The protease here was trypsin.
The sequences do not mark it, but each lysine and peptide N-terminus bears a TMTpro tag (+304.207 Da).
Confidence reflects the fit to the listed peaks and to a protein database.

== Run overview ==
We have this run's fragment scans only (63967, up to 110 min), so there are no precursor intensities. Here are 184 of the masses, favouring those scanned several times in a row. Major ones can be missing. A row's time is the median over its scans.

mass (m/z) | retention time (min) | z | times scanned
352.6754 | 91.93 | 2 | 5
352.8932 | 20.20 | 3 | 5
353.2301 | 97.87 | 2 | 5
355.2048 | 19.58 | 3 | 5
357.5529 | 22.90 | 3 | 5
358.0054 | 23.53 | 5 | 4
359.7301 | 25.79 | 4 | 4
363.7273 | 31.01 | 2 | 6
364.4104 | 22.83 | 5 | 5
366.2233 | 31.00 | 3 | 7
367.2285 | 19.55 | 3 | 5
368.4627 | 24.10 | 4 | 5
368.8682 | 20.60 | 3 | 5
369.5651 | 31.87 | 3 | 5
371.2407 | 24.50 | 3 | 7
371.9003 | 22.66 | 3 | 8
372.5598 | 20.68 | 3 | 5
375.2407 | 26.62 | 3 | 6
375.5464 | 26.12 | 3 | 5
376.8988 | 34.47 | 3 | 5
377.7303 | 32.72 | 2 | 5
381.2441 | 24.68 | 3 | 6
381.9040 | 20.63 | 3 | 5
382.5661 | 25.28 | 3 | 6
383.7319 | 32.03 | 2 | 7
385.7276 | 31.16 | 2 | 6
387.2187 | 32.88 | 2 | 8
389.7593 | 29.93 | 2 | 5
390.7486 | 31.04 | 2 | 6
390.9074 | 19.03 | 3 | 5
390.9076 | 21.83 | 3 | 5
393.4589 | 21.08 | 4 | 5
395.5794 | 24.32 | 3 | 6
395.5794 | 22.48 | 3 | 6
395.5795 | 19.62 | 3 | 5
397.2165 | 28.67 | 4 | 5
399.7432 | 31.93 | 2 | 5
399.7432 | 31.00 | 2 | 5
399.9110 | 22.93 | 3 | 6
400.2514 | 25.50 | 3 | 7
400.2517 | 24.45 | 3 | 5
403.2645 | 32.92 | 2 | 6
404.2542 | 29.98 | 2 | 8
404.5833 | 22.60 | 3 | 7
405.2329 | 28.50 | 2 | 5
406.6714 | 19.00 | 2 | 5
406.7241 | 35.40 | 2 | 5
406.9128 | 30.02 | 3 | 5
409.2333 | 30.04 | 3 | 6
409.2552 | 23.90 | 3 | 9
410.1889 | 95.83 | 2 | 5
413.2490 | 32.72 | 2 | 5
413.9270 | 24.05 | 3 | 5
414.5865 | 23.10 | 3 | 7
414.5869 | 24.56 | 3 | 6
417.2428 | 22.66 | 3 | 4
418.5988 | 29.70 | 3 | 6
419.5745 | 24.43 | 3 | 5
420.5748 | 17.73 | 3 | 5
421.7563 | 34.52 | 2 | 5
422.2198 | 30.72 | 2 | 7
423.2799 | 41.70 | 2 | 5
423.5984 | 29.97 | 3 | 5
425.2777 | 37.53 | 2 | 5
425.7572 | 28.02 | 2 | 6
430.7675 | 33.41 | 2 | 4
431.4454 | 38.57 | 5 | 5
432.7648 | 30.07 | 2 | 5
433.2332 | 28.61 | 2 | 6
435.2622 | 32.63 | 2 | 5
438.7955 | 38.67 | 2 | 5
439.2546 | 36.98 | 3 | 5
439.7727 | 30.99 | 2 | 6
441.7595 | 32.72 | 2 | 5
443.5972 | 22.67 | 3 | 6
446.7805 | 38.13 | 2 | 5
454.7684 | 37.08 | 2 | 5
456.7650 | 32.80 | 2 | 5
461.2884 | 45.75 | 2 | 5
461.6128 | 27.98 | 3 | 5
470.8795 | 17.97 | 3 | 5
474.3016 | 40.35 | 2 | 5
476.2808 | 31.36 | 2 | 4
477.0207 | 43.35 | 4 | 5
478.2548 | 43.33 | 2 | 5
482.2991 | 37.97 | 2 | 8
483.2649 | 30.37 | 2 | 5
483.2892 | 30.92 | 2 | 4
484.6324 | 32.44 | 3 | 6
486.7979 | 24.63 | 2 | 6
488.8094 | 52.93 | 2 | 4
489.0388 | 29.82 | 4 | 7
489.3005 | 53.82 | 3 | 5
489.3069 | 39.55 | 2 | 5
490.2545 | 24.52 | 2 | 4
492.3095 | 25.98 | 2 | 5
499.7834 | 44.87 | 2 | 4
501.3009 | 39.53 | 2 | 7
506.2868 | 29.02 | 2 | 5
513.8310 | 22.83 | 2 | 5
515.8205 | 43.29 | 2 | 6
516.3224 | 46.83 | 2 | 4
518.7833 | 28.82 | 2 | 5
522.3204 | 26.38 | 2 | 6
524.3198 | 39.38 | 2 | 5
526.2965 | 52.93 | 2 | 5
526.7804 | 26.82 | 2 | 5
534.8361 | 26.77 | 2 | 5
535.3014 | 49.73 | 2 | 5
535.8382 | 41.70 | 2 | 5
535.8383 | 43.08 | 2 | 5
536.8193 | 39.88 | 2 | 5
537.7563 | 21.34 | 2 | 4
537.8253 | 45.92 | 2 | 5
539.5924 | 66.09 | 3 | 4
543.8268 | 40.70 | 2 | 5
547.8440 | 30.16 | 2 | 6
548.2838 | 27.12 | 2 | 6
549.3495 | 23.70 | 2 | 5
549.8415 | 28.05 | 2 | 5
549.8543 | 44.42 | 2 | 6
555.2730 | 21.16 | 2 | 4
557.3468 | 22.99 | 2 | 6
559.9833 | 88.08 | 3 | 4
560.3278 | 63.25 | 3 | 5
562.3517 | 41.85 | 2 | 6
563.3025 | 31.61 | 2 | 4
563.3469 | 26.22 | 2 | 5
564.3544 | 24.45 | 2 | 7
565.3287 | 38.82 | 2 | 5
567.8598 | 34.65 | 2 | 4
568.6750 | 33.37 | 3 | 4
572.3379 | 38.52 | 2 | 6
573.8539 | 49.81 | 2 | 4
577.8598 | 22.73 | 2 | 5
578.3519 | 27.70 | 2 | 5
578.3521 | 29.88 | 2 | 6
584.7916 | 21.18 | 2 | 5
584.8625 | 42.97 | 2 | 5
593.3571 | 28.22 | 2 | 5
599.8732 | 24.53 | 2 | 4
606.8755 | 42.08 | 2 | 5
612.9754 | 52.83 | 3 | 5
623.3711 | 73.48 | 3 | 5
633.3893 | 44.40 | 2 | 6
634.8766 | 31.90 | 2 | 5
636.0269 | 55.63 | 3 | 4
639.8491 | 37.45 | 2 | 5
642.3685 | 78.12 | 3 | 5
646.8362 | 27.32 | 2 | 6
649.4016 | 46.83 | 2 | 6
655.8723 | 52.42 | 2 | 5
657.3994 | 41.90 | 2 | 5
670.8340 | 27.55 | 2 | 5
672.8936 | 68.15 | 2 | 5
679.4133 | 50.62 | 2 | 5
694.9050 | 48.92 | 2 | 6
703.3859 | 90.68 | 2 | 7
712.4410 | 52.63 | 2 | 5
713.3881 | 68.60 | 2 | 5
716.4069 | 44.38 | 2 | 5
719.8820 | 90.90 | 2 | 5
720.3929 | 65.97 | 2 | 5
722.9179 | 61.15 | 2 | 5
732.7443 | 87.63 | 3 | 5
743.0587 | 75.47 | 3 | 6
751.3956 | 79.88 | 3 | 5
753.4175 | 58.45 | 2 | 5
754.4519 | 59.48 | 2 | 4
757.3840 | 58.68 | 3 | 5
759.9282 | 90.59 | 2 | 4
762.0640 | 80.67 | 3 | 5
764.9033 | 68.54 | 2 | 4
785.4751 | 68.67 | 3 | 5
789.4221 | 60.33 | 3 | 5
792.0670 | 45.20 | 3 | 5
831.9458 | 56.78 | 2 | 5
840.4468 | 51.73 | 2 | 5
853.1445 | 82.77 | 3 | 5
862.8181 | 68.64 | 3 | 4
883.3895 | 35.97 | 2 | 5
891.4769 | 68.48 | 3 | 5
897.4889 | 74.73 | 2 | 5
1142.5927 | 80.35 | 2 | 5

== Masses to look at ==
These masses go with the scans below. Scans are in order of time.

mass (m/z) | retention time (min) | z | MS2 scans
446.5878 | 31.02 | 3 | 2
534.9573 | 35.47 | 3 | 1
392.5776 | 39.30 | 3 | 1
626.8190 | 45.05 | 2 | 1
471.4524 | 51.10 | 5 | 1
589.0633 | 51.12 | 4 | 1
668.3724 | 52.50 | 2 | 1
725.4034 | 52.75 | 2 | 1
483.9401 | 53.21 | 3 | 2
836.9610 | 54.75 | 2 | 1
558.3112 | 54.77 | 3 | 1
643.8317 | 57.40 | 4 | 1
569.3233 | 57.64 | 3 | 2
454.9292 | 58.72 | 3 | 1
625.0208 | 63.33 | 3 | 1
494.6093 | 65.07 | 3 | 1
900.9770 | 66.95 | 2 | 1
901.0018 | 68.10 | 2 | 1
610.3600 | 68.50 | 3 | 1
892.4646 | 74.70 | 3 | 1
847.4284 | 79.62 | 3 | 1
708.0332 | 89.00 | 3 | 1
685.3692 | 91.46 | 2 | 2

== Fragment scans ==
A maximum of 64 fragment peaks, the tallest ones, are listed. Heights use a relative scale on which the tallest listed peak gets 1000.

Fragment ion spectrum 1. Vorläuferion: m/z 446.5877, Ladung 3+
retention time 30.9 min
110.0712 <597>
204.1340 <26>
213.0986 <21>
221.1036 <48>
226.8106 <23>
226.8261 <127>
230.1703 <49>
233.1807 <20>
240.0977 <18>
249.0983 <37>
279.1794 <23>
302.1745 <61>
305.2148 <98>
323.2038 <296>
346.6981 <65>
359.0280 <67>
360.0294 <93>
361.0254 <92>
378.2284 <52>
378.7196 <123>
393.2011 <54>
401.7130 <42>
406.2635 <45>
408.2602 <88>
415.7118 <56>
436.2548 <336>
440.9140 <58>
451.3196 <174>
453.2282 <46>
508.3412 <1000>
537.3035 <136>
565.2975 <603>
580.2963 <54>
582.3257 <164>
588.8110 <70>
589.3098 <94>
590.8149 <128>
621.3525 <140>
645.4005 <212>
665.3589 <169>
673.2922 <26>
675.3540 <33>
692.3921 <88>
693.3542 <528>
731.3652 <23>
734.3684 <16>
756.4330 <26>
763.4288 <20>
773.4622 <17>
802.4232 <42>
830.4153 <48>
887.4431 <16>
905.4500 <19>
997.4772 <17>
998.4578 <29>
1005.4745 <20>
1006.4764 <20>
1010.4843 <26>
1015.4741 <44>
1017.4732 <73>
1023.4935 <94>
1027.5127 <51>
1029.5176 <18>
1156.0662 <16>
Sequence: not identified

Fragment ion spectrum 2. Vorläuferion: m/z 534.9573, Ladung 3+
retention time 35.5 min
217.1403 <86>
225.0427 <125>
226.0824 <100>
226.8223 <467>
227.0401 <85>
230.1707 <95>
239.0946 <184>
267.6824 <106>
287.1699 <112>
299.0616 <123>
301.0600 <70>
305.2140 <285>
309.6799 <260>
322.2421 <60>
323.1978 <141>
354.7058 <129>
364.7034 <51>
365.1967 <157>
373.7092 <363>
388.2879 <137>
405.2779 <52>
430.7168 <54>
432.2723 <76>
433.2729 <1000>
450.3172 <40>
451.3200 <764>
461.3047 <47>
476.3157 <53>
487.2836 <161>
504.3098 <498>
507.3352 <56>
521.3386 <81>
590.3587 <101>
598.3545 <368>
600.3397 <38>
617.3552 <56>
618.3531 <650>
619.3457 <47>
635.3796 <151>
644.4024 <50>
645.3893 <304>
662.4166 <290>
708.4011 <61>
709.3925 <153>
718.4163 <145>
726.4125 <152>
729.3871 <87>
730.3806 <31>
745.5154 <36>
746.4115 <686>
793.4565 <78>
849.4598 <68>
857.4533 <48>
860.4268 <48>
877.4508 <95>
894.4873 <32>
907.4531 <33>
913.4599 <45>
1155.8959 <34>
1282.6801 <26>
Sequence: QANQMQM(+15.99)K 99%
Annotation: 433.2729 = b1, 451.3200 = y1, 746.4115 = b4, 618.3531 = b3, 504.3098 = b2, 598.3545 = y2, 662.4166 = y3-CH4SO, 305.2140 = cleaved tag, 487.2836 = b2-NH3, 709.3925 = y3-NH3, 726.4125 = y3, 718.4163 = a4, 590.3587 = a3, 877.4508 = b5, 729.3871 = b4-NH3, 793.4565 = y4-CH4SO, 849.4598 = a5, 708.4011 = y3-H2O, 476.3157 = a2, 405.2779 = a1, 857.4533 = y4, 860.4268 = b5-NH3, 600.3397 = b3-H2O

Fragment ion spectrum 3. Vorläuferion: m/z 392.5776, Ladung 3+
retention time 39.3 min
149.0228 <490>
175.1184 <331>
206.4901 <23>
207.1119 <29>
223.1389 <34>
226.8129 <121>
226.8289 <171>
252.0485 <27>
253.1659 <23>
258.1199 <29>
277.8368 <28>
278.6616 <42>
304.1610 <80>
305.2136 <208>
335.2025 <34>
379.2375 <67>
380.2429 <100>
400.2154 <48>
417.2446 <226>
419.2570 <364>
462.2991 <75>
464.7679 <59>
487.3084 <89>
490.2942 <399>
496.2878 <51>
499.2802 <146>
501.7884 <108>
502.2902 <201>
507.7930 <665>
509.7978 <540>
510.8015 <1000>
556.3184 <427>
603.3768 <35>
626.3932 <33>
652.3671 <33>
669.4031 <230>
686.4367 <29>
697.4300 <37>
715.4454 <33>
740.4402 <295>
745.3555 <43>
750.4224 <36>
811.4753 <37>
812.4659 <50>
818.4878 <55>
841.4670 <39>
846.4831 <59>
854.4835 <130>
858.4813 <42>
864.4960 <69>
Sequence: NAIRLER 99%
Annotation: 556.3184 = y4-NH3, 490.2942 = b2, 419.2570 = b1, 175.1184 = y1, 740.4402 = y6-NH3, 669.4031 = y5-NH3, 417.2446 = y3, 305.2136 = cleaved tag, 380.2429 = b4++, 304.1610 = y2, 462.2991 = a2, 379.2375 = y6++, 400.2154 = y3-NH3, 278.6616 = y4-NH3++, 603.3768 = b3, 335.2025 = y5-NH3++, 686.4367 = y5

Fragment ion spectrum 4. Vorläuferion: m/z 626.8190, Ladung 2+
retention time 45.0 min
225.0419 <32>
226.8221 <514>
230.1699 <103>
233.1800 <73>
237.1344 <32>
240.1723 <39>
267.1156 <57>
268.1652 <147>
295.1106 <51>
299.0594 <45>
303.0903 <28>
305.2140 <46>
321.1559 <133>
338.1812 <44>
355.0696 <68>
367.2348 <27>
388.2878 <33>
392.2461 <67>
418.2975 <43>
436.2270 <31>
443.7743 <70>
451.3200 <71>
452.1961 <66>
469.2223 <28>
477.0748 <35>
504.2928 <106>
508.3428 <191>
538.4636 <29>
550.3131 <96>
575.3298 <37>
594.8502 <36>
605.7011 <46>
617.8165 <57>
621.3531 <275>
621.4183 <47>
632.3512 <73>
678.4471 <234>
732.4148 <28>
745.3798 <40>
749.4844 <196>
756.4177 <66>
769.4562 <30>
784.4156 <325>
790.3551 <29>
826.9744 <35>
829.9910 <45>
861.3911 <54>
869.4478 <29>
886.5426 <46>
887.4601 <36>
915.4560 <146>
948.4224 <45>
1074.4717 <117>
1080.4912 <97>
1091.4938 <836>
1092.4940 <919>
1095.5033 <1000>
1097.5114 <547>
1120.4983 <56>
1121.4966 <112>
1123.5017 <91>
Sequence: SASAYMYR 99%
Annotation: 784.4156 = b5, 621.3531 = b4, 915.4560 = b6, 321.1559 = y2-NH3, 550.3131 = b3, 392.2461 = b1, 452.1961 = y3-NH3, 756.4177 = a5, 617.8165 = prec-H2O++, 861.3911 = y7, 305.2140 = cleaved tag, 338.1812 = y2, 887.4601 = a6, 790.3551 = y6, 469.2223 = y3

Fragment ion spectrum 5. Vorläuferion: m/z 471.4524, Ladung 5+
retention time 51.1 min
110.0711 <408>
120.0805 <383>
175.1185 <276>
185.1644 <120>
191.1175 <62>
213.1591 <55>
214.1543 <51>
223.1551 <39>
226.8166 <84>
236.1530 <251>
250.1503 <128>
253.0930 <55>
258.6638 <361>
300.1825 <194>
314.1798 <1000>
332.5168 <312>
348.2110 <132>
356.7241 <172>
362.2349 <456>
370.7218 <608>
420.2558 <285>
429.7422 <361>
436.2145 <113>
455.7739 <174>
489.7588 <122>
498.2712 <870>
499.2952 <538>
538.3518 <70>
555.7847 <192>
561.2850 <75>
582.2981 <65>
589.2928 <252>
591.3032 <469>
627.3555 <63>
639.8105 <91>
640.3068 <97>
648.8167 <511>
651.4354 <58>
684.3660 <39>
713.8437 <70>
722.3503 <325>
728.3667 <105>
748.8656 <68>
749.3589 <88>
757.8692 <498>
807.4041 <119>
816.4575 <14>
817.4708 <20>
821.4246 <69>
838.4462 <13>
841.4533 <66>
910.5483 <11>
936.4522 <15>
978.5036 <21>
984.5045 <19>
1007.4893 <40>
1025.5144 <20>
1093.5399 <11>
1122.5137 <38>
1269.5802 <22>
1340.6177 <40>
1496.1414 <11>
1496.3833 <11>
Sequence: GHQLVAFDADHIRPTTDR 99%
Annotation: 314.1798 = b3++, 498.2712 = y8++, 370.7218 = b4++, 499.2952 = b2, 648.8167 = y11++, 757.8692 = y13++, 591.3032 = y10++, 362.2349 = b1, 110.0711 = imm. H, 120.0805 = imm. F, 429.7422 = y7++, 722.3503 = y12++, 332.5168 = y8+++, 420.2558 = b5++, 175.1185 = y1, 589.2928 = y5, 555.7847 = y9++, 455.7739 = b6++, 250.1503 = b2++, 489.7588 = y8-NH3++, 185.1644 = internal LV-CO, 807.4041 = y14++, 728.3667 = y6-NH3, 640.3068 = y11-NH3++, 639.8105 = y11-H2O++, 749.3589 = y13-NH3++, 713.8437 = y12-NH3++, 748.8656 = y13-H2O++, 841.4533 = y7-NH3, 582.2981 = y10-H2O++, 627.3555 = b3, 213.1591 = internal LV, 253.0930 = internal DH, 978.5036 = y8-NH3, 1093.5399 = y9-NH3, 910.5483 = b6

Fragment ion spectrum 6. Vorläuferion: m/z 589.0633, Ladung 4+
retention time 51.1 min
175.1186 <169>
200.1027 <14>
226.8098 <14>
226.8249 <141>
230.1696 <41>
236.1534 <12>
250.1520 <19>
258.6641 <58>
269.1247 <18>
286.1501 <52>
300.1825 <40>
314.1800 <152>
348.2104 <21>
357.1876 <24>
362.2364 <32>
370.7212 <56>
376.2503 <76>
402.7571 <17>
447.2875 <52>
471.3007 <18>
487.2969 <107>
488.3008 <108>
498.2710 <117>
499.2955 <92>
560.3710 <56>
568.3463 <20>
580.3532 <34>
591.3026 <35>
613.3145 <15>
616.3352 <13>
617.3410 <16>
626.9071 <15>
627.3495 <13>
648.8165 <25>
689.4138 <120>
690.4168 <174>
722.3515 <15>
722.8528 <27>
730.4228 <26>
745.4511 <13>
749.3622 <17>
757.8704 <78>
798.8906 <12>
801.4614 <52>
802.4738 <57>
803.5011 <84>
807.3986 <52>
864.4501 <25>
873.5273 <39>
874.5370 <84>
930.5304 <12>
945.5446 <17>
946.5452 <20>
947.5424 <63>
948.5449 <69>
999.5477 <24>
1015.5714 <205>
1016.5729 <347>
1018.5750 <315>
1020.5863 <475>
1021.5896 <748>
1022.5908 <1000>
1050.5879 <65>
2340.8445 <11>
The same neutral mass as scan 5, at another charge and at about the same time. Recurring here: that scan's b4++, y1, y8++, y10++, y11++, y12++, y13++ and y14++.
Sequence: GHQLVAFDADHIRPTTDR 99%
Annotation: 175.1186 = y1, 314.1800 = b3++, 498.2710 = y8++, 499.2955 = b2, 757.8704 = y13++, 370.7212 = b4++, 807.3986 = y14++, 591.3026 = y10++, 362.2364 = b1, 648.8165 = y11++, 250.1520 = b2++, 471.3007 = a2, 749.3622 = y13-NH3++, 722.3515 = y12++, 627.3495 = b3, 798.8906 = y14-NH3++

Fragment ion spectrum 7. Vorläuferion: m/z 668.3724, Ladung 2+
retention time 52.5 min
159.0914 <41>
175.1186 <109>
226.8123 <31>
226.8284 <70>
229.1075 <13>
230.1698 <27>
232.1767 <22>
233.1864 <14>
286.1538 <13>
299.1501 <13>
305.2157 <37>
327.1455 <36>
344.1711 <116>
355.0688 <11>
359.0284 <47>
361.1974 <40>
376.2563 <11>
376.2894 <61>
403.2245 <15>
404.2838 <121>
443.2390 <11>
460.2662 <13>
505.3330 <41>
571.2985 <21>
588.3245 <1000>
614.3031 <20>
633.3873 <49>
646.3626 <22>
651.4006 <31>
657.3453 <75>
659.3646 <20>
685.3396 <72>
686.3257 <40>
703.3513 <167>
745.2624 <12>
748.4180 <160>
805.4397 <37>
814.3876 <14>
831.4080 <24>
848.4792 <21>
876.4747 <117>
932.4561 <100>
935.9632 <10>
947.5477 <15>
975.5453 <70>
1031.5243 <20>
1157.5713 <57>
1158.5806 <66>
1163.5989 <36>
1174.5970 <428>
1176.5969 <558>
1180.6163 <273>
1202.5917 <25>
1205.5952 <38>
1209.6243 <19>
Sequence: VTQN(+0.98)GAVWR 99%
Annotation: 588.3245 = y5, 703.3513 = y6, 748.4180 = b4, 404.2838 = b1, 876.4747 = b6, 344.1711 = y2-NH3, 175.1186 = y1, 932.4561 = y8, 975.5453 = b7, 376.2894 = a1, 633.3873 = b3, 505.3330 = b2, 159.0914 = imm. W, 361.1974 = y2, 686.3257 = y6-NH3, 805.4397 = b5, 305.2157 = cleaved tag, 831.4080 = y7, 571.2985 = y5-NH3, 848.4792 = a6, 659.3646 = prec-H2O++, 947.5477 = a7, 814.3876 = y7-NH3, 460.2662 = y3, 286.1538 = y5-NH3++, 443.2390 = y3-NH3

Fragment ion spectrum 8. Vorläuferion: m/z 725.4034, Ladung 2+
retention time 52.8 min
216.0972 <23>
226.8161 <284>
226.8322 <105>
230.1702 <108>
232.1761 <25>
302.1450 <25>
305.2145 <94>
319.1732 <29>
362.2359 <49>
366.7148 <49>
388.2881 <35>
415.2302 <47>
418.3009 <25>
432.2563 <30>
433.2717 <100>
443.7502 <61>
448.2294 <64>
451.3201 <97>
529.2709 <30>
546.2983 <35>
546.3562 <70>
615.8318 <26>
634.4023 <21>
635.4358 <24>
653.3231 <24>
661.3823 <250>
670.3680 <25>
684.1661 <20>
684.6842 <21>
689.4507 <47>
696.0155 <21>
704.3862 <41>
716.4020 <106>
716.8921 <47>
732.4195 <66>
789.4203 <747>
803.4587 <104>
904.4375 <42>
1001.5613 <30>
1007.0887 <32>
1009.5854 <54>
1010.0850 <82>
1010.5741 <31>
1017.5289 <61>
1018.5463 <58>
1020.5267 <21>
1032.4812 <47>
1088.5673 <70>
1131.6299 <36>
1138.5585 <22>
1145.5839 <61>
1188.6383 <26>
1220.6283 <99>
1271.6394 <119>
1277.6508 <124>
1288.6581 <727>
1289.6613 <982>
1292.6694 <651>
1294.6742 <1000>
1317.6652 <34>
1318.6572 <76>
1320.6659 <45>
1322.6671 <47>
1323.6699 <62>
Sequence: GALDAATNLGSR 99%
Annotation: 789.4203 = y8, 661.3823 = b4, 716.4020 = prec-H2O++, 803.4587 = b6, 433.2717 = b2, 305.2145 = cleaved tag, 1088.5673 = y11, 546.3562 = b3, 732.4195 = b5, 1017.5289 = y10, 1018.5463 = b8, 362.2359 = b1, 415.2302 = y4-NH3, 716.8921 = prec-NH3++, 1131.6299 = b9, 546.2983 = y5, 529.2709 = y5-NH3, 432.2563 = y4, 319.1732 = y3, 302.1450 = y3-NH3

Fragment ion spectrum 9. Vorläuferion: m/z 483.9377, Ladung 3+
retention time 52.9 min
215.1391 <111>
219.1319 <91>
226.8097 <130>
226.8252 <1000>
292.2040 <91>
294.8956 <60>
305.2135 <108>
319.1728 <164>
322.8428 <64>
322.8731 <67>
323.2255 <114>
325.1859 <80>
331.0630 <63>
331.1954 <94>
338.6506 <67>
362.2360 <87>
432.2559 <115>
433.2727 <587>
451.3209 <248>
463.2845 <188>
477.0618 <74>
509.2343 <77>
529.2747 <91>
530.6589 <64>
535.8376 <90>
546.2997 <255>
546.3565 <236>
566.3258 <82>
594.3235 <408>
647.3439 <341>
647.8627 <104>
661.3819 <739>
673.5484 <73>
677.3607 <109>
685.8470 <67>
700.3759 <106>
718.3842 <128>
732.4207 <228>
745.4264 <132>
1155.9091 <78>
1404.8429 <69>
The same neutral mass as scan 8, at another charge and at about the same time. Recurring here: that scan's b1, b2, b3, b4, b5, y3, y4 and y5.
Sequence: GALDAATNLGSR 99%
Annotation: 661.3819 = b4, 433.2727 = b2, 647.3439 = y6, 546.2997 = y5, 546.3565 = b3, 732.4207 = b5, 319.1728 = y3, 718.3842 = y7, 432.2559 = y4, 305.2135 = cleaved tag, 700.3759 = y7-H2O, 529.2747 = y5-NH3, 362.2360 = b1

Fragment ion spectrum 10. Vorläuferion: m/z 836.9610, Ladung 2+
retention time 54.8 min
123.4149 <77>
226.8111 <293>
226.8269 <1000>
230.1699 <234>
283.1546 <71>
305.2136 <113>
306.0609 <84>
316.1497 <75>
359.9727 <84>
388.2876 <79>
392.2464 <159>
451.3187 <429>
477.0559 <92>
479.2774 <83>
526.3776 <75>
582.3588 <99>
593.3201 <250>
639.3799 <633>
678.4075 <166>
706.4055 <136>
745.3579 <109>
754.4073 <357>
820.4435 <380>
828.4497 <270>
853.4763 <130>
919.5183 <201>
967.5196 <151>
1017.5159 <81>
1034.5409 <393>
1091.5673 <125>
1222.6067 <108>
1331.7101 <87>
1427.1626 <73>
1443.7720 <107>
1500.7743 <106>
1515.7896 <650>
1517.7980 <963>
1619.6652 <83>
Sequence: SSNLNVDGMK 99%
Annotation: 639.3799 = y3, 451.3187 = y1, 1034.5409 = b7, 820.4435 = b5, 754.4073 = y4, 828.4497 = prec-NH3++, 593.3201 = b3, 919.5183 = b6, 678.4075 = a4, 392.2464 = b1, 967.5196 = y6, 706.4055 = b4, 853.4763 = y5, 1091.5673 = b8, 305.2136 = cleaved tag, 1222.6067 = b9, 582.3588 = y2, 479.2774 = b2, 1017.5159 = b7-NH3

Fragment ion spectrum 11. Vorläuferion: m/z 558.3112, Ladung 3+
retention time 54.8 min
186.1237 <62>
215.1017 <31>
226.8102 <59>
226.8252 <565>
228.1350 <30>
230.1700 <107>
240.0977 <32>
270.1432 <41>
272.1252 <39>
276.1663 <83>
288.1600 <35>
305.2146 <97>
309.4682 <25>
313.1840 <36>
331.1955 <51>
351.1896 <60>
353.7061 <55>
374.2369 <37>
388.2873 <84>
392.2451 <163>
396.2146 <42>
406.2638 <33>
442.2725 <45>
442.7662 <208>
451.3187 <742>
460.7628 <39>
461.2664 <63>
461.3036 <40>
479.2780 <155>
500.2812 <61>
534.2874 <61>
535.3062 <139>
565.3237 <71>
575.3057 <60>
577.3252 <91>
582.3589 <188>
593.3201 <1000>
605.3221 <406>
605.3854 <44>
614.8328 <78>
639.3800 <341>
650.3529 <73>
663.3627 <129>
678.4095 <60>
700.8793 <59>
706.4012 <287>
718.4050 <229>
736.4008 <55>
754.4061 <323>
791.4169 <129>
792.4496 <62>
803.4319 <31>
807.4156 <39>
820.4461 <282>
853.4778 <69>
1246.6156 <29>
The same neutral mass as scan 10, at another charge and at about the same time. Recurring here: scan 10's b3, b4, b5, y1, y2, y3, y4 and y5.
Sequence: SSNLNVDGMK 99%
Annotation: 593.3201 = b3, 451.3187 = y1, 639.3800 = y3, 754.4061 = y4, 706.4012 = b4, 820.4461 = b5, 582.3589 = y2, 392.2451 = b1, 479.2780 = b2, 305.2146 = cleaved tag, 565.3237 = a3, 853.4778 = y5, 461.2664 = b2-H2O, 792.4496 = a5, 575.3057 = b3-H2O, 678.4095 = a4, 736.4008 = y4-H2O, 272.1252 = internal VDG, 215.1017 = internal VD, 228.1350 = internal NL

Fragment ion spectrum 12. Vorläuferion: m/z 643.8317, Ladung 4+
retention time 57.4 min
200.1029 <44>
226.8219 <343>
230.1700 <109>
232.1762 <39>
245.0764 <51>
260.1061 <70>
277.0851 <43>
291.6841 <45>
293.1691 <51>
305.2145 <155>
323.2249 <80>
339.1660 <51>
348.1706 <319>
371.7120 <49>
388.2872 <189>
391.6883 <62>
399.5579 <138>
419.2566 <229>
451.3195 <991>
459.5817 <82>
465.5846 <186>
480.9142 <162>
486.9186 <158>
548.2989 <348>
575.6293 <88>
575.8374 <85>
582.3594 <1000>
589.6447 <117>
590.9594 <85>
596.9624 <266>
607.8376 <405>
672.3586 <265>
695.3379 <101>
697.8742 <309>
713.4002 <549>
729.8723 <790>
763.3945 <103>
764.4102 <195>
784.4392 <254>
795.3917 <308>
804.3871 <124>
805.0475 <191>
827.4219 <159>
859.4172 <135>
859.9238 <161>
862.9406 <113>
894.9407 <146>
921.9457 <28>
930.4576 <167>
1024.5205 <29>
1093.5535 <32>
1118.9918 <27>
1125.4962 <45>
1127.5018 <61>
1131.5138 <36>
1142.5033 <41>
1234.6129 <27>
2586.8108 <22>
Sequence: NEM(+15.99)SKEDMQAAMMK 99%
Annotation: 582.3594 = y2, 451.3195 = y1, 729.8723 = b7++, 713.4002 = y3, 607.8376 = b5++, 548.2989 = b2, 795.3917 = b8++, 672.3586 = b6++, 784.4392 = y4, 419.2566 = b1, 764.4102 = internal SKED, 930.4576 = b11++, 859.9238 = b9++ isotope, 305.2145 = cleaved tag, 894.9407 = b10++, 859.4172 = b9++, 695.3379 = b3, 260.1061 = internal MQ, 245.0764 = internal ED, 291.6841 = y2++, 200.1029 = internal QA, 277.0851 = internal EM(+15.99), 921.9457 = b11-NH3++

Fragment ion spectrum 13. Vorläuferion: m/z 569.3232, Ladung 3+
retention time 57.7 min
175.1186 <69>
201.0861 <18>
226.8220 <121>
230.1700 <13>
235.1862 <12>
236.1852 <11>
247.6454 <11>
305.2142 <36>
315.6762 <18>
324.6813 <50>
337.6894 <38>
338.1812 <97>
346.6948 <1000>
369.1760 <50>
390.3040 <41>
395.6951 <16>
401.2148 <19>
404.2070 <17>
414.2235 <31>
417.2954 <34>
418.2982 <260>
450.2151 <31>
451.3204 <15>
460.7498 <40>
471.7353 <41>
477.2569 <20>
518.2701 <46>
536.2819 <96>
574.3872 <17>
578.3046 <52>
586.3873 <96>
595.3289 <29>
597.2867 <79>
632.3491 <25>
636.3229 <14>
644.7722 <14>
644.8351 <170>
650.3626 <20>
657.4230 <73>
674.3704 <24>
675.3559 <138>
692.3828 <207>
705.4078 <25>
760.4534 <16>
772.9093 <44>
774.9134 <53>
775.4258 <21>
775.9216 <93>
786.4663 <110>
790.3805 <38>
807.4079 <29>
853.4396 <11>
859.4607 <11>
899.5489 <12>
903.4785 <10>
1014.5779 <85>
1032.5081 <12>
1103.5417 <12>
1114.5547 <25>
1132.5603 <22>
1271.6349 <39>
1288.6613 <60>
Sequence: LPAAEIDPTYRR 99%
Annotation: 346.6948 = y5++, 418.2982 = b1, 692.3828 = y5, 644.8351 = y11++, 675.3559 = y5-NH3, 786.4663 = b5, 338.1812 = y5-NH3++, 586.3873 = b3, 1014.5779 = b7, 597.2867 = internal PAAEID, 657.4230 = b4, 175.1186 = y1, 1288.6613 = y11, 578.3046 = y4-NH3, 369.1760 = internal PAAE, 518.2701 = internal PTYR, 390.3040 = a1, 460.7498 = y7++, 1271.6349 = y11-NH3, 790.3805 = y6-NH3, 337.6894 = y5-H2O++, 305.2142 = cleaved tag, 595.3289 = y4, 807.4079 = y6, 674.3704 = y5-H2O, 477.2569 = y3-NH3, 201.0861 = internal AE, 404.2070 = y6++, 395.6951 = y6-NH3++, 636.3229 = y11-NH3++, 1032.5081 = y8-NH3, 899.5489 = b6, 1103.5417 = y9-NH3, 247.6454 = y3++

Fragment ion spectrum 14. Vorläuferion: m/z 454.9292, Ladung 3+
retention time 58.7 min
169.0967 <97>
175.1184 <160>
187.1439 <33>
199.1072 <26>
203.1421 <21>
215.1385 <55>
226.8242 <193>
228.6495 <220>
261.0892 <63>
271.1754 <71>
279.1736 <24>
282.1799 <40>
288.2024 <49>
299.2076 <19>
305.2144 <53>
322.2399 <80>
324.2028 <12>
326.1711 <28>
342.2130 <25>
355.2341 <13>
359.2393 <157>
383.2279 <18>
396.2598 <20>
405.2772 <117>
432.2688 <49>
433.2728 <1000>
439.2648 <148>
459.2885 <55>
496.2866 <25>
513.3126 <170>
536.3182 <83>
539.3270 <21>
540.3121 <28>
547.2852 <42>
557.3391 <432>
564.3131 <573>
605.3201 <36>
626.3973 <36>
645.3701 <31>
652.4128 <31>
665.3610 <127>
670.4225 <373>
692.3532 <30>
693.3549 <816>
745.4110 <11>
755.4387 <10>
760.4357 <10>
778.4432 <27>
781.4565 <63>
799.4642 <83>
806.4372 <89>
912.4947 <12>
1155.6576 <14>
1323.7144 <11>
Sequence: QMEITPAIR 99%
Annotation: 433.2728 = b1, 693.3549 = b3, 564.3131 = b2, 557.3391 = y5, 670.4225 = y6, 228.6495 = y4++, 175.1184 = y1, 359.2393 = y3, 439.2648 = y4-NH3, 665.3610 = a3, 405.2772 = a1, 169.0967 = internal PA, 806.4372 = b4, 536.3182 = a2, 799.4642 = y7, 271.1754 = y2-NH3, 261.0892 = internal ME, 781.4565 = y7-H2O, 215.1385 = internal IT, 305.2144 = cleaved tag, 288.2024 = y2, 547.2852 = b2-NH3, 282.1799 = internal PAI, 187.1439 = internal IT-CO, 652.4128 = y6-H2O, 540.3121 = y5-NH3, 778.4432 = a4, 199.1072 = internal TP, 342.2130 = y3-NH3, 279.1736 = y5++, 539.3270 = y5-H2O, 383.2279 = internal ITPA, 912.4947 = y8-H2O

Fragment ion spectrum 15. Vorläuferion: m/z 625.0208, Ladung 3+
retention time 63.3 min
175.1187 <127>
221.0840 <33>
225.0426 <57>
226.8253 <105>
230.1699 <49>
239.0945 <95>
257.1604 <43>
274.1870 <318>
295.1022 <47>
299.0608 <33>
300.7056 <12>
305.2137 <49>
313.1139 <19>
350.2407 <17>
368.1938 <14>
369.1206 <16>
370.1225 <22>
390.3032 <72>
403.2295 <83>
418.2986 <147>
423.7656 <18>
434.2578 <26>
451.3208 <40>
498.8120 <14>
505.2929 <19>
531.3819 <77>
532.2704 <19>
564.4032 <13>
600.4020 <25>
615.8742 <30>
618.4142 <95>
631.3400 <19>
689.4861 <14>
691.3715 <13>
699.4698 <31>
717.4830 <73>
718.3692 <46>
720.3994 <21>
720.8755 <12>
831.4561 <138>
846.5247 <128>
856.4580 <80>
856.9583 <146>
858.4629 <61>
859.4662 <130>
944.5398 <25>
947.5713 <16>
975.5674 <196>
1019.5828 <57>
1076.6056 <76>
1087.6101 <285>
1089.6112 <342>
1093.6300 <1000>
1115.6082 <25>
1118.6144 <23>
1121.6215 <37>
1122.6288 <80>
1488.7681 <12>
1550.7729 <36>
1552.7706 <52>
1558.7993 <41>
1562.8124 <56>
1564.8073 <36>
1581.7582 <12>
Sequence: EAWGEREFIK 75% or EAWGEREFLK 15%
Annotation, taking the likeliest candidate: 305.2137 = cleaved tag, 451.3208 = y1, 434.2578 = b1, 720.3994 = y9++, 505.2929 = b2, 498.8120 = y5++, 691.3715 = b3, 564.4032 = y2
Further peaks fit a co-eluting peptide: VITVDEIR, charge 2, m/z 624.88; its peaks: 175.1187 = y1, 532.2704 = y4, 618.4142 = b3, 631.3400 = y5, 717.4830 = b4

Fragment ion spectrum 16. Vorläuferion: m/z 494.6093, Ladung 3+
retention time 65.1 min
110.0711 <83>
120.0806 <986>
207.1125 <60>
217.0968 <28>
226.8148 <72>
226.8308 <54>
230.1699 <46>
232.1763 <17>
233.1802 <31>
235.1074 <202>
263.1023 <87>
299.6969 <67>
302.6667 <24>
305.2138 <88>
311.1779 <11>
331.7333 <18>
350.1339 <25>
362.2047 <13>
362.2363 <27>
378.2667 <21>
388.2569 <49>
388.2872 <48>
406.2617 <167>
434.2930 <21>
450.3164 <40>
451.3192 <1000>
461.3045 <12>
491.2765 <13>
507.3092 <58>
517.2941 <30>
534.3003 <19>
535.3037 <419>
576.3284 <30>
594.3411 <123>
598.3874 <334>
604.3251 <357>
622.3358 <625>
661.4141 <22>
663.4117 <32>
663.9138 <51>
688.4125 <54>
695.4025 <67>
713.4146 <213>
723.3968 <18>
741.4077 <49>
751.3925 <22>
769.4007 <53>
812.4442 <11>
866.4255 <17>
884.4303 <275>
Sequence: TESFDFK 99%
Annotation: 451.3192 = y1, 120.0806 = imm. F, 622.3358 = b3, 535.3037 = b2, 604.3251 = b3-H2O, 598.3874 = y2, 884.4303 = b5, 713.4146 = y3, 235.1074 = internal SF, 406.2617 = b1, 594.3411 = a3, 305.2138 = cleaved tag, 263.1023 = internal FD, 299.6969 = y2++, 695.4025 = y3-H2O, 207.1125 = internal SF-CO, 507.3092 = a2, 769.4007 = b4, 741.4077 = prec++, 517.2941 = b2-H2O, 217.0968 = internal SF-H2O, 350.1339 = internal SFD, 751.3925 = b4-H2O, 434.2930 = y1-NH3, 378.2667 = a1, 866.4255 = b5-H2O

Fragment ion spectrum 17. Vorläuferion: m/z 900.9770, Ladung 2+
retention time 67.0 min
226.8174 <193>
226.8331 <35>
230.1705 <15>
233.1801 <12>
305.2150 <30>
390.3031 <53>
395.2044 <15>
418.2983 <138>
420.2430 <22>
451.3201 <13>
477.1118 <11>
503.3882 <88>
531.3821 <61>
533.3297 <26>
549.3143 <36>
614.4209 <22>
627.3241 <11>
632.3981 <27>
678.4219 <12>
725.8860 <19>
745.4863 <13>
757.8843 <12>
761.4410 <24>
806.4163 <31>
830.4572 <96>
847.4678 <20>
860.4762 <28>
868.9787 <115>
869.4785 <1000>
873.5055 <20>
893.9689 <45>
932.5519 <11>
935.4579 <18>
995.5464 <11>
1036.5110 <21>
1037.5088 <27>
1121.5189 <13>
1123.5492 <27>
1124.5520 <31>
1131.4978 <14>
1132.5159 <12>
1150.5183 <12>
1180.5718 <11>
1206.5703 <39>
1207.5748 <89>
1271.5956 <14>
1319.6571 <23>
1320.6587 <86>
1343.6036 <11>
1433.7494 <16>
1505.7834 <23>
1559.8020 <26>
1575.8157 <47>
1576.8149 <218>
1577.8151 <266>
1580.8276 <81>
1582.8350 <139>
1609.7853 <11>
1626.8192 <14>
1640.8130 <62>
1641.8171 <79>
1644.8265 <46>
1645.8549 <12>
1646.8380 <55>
Sequence: LIM(+15.99)STEQENFIR 90%
Annotation: 418.2983 = b1, 868.9787 = prec-CH4SO++, 503.3882 = a2, 531.3821 = b2, 390.3031 = a1, 1206.5703 = y10-CH4SO, 549.3143 = y4, 806.4163 = y6, 1124.5520 = y9 isotope, 305.2150 = cleaved tag, 1037.5088 = y8 isotope, 1123.5492 = y9, 1319.6571 = y11-CH4SO, 614.4209 = b3-CH4SO, 1036.5110 = y8, 935.4579 = y7, 395.2044 = y6-NH3++, 1626.8192 = b11, 678.4219 = b3, 1609.7853 = b11-NH3, 995.5464 = b6

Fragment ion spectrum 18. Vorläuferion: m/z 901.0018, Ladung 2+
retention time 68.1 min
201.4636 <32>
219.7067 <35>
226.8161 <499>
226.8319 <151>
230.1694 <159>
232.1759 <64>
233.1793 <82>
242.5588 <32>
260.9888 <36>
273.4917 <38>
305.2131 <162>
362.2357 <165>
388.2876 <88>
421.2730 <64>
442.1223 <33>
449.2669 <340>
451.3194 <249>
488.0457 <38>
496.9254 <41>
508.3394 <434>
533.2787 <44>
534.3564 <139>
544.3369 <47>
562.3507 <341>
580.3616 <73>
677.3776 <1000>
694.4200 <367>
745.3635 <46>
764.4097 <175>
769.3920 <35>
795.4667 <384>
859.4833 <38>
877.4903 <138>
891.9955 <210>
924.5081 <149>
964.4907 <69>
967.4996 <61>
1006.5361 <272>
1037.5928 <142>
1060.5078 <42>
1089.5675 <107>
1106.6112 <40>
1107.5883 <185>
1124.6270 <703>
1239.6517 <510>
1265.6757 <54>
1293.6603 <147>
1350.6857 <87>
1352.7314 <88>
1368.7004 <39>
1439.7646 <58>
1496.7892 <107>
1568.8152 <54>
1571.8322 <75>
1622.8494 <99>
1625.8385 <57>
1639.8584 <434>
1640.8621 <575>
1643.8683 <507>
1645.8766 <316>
Sequence: GSIN(+0.98)SLETWGK 99%
Annotation: 677.3776 = b4, 1124.6270 = y7, 1239.6517 = y8, 508.3394 = y2, 795.4667 = y4, 694.4200 = y3, 562.3507 = b3, 449.2669 = b2, 1006.5361 = b7, 451.3194 = y1, 891.9955 = prec-H2O++, 1107.5883 = b8, 764.4097 = b5, 362.2357 = b1, 305.2131 = cleaved tag, 924.5081 = y5, 1293.6603 = b9, 1037.5928 = y6, 534.3564 = a3, 877.4903 = b6, 1089.5675 = b8-H2O, 1352.7314 = y9, 1350.6857 = b10, 421.2730 = a2, 1439.7646 = y10, 1265.6757 = a9, 544.3369 = b3-H2O, 1106.6112 = y7-H2O, 859.4833 = b6-H2O

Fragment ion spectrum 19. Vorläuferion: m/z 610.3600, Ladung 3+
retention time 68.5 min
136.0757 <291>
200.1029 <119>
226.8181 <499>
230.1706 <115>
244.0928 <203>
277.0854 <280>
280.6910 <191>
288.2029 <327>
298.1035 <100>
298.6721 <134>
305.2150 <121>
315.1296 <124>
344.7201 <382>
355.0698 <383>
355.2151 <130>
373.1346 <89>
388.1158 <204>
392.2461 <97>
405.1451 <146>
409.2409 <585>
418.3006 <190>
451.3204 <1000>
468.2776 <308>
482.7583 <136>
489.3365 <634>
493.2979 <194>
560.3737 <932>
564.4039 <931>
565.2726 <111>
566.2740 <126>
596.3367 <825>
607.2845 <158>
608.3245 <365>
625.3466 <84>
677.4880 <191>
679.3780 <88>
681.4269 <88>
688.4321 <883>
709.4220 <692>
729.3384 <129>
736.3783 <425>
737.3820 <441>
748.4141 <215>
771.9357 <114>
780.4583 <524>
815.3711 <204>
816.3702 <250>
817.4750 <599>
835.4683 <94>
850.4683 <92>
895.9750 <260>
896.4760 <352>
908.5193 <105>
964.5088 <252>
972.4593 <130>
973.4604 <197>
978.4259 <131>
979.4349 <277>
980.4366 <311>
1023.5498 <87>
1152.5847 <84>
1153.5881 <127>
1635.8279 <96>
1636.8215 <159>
Sequence: YQLAQDEIIK 99%
Annotation: 451.3204 = y1, 564.4039 = y2, 596.3367 = b2, 709.4220 = b3, 780.4583 = b4, 468.2776 = b1, 136.0757 = imm. Y, 677.4880 = y3, 315.1296 = internal AQD, 305.2150 = cleaved tag, 908.5193 = b5, 373.1346 = internal QDE, 681.4269 = a3, 1023.5498 = b6, 1152.5847 = b7
Further peaks fit a co-eluting peptide: STDQIYSYFNER, charge 3, m/z 609.64; its peaks: 493.2979 = b2, 565.2726 = y4, 608.3245 = b3, 736.3783 = b4, 815.3711 = y6, 978.4259 = y7

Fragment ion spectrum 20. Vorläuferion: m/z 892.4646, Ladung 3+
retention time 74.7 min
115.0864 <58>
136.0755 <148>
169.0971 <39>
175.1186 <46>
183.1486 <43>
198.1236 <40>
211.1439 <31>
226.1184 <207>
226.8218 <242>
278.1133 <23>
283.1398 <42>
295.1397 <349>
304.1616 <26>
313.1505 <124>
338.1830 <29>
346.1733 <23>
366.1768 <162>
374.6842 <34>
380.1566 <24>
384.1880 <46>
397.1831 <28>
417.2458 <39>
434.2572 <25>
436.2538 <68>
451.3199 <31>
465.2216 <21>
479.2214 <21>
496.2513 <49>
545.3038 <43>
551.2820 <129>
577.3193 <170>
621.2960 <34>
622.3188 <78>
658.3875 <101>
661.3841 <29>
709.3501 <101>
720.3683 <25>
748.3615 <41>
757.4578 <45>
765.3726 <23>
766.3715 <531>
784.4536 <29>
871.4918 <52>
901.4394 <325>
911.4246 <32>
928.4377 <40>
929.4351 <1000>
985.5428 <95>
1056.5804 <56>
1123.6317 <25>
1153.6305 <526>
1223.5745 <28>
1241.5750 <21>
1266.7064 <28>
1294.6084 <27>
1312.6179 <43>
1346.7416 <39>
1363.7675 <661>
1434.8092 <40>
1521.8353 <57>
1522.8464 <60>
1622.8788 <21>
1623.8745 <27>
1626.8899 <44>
Sequence: MDASGYPQSAPLPANNVLQIER 99%
Annotation: 929.4351 = b6, 1363.7675 = y12, 766.3715 = b5, 1153.6305 = y10, 295.1397 = internal PQS-H2O, 901.4394 = a6, 226.1184 = internal PQ, 577.3193 = y10++, 136.0755 = imm. Y, 551.2820 = b2, 313.1505 = internal PQS, 658.3875 = y5, 709.3501 = b4, 985.5428 = y8, 622.3188 = b3, 436.2538 = b1, 1522.8464 = y14 isotope, 1521.8353 = y14, 1056.5804 = y9, 871.4918 = y7, 496.2513 = internal PANNV, 175.1186 = y1, 384.1880 = internal PQSA, 757.4578 = y6, 545.3038 = y4, 1312.6179 = b10, 183.1486 = internal PL-CO, 283.1398 = internal PAN, 748.3615 = b5-H2O, 1434.8092 = y13, 198.1236 = internal PQ-CO, 417.2458 = y3, 169.0971 = internal AP, 1346.7416 = y12-NH3, 911.4246 = b6-H2O, 211.1439 = internal PL, 397.1831 = internal PANN, 1266.7064 = y11, 1223.5745 = b9-H2O, 1294.6084 = b10-H2O, 304.1616 = y2, 1241.5750 = b9

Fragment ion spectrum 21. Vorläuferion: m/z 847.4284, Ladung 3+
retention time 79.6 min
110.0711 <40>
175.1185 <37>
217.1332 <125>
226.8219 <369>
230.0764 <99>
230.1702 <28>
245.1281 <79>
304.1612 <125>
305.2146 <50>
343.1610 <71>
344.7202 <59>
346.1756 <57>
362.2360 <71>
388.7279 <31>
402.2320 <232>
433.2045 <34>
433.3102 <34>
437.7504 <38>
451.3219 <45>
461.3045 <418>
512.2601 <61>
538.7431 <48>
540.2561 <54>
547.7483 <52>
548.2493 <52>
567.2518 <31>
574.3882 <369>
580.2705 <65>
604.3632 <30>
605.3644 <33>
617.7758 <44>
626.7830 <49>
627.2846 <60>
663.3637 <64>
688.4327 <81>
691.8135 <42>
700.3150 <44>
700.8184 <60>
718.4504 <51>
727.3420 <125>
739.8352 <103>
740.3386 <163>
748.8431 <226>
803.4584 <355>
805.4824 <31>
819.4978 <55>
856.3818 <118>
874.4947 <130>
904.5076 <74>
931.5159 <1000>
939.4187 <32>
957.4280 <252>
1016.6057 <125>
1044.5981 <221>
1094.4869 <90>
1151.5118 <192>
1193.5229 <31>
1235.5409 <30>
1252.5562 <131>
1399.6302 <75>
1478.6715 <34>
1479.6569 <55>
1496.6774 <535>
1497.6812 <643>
Sequence: GVINDAGIPFTGHTEFFEER 99%
Annotation: 931.5159 = b7, 1497.6812 = y12 isotope, 1496.6774 = y12, 461.3045 = b2, 574.3882 = b3, 803.4584 = b5, 957.4280 = y7, 748.8431 = y12++, 1044.5981 = b8, 1151.5118 = y9, 740.3386 = y12-H2O++ isotope, 1252.5562 = y10, 874.4947 = b6, 727.3420 = y5, 1016.6057 = a8, 217.1332 = internal PF-CO, 304.1612 = y2, 856.3818 = y6, 739.8352 = y12-H2O++, 230.0764 = internal ND, 1094.4869 = y8, 688.4327 = b4, 245.1281 = internal PF, 1399.6302 = y11, 343.1610 = internal IND, 362.2360 = b1, 580.2705 = y4, 700.8184 = y11++ isotope, 627.2846 = y10++ isotope, 346.1756 = internal PFT, 1479.6569 = y12-NH3, 540.2561 = internal PFTGH, 548.2493 = y8++ isotope, 547.7483 = y8++, 305.2146 = cleaved tag, 626.7830 = y10++, 538.7431 = y8-H2O++, 617.7758 = y10-H2O++, 700.3150 = y11++, 110.0711 = imm. H, 175.1185 = y1, 433.3102 = a2, 433.2045 = y3, 1478.6715 = y12-H2O, 939.4187 = y7-H2O, 567.2518 = y9-H2O++, 1235.5409 = y10-NH3

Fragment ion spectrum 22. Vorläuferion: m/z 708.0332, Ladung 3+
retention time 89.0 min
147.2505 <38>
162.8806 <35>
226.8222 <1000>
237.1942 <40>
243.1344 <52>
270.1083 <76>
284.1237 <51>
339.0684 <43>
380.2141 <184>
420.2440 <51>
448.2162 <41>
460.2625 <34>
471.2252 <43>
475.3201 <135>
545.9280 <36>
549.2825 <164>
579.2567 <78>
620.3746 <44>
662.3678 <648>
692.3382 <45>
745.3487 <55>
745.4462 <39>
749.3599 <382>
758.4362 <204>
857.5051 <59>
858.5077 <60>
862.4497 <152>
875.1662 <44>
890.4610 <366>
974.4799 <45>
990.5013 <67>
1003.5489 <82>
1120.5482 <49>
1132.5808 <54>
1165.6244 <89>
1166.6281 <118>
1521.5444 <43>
Sequence: DELPMLEQIGIMTGDR 99%
Annotation: 662.3678 = b3, 749.3599 = y7, 890.4610 = b5, 549.2825 = b2, 862.4497 = y8, 1003.5489 = b6, 579.2567 = y5, 990.5013 = y9, 1132.5808 = b7, 243.1344 = internal EL, 420.2440 = b1, 692.3382 = y6, 471.2252 = internal ELPM, 448.2162 = y4

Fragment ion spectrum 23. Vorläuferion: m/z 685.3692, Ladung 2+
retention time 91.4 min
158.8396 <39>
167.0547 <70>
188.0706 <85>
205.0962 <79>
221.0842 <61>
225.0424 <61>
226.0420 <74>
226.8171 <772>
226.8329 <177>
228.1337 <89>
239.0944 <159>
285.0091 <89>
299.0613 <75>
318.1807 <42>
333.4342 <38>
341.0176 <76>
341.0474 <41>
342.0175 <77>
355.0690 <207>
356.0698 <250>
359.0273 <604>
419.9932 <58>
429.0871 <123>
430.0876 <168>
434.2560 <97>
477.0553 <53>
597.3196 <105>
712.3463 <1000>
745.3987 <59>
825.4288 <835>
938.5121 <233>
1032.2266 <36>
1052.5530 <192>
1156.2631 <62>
Sequence: EYDIINIW 99%
Annotation: 712.3463 = b3, 825.4288 = b4, 938.5121 = b5, 1052.5530 = b6, 597.3196 = b2, 434.2560 = b1, 228.1337 = internal IN, 205.0962 = y1, 318.1807 = y2

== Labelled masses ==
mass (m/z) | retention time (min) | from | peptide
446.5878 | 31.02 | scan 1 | unknown
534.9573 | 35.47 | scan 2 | QANQMQM(+15.99)K
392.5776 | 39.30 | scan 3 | NAIRLER
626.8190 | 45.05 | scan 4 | SASAYMYR
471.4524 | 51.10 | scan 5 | GHQLVAFDADHIRPTTDR
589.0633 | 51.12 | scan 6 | GHQLVAFDADHIRPTTDR
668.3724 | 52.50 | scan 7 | VTQN(+0.98)GAVWR
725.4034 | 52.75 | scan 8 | GALDAATNLGSR
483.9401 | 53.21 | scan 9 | GALDAATNLGSR
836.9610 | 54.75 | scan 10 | SSNLNVDGMK
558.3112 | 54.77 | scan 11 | SSNLNVDGMK
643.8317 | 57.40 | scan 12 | NEM(+15.99)SKEDMQAAMMK
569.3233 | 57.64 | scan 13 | LPAAEIDPTYRR
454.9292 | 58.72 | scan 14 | QMEITPAIR
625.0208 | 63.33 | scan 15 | EAWGEREFIK (I or L uncertain)
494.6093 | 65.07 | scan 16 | TESFDFK
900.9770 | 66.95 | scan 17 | LIM(+15.99)STEQENFIR
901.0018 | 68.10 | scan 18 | GSIN(+0.98)SLETWGK
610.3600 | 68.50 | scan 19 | YQLAQDEIIK
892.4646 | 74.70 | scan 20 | MDASGYPQSAPLPANNVLQIER
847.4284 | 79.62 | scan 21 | GVINDAGIPFTGHTEFFEER
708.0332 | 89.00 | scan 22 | DELPMLEQIGIMTGDR
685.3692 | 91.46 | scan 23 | EYDIINIW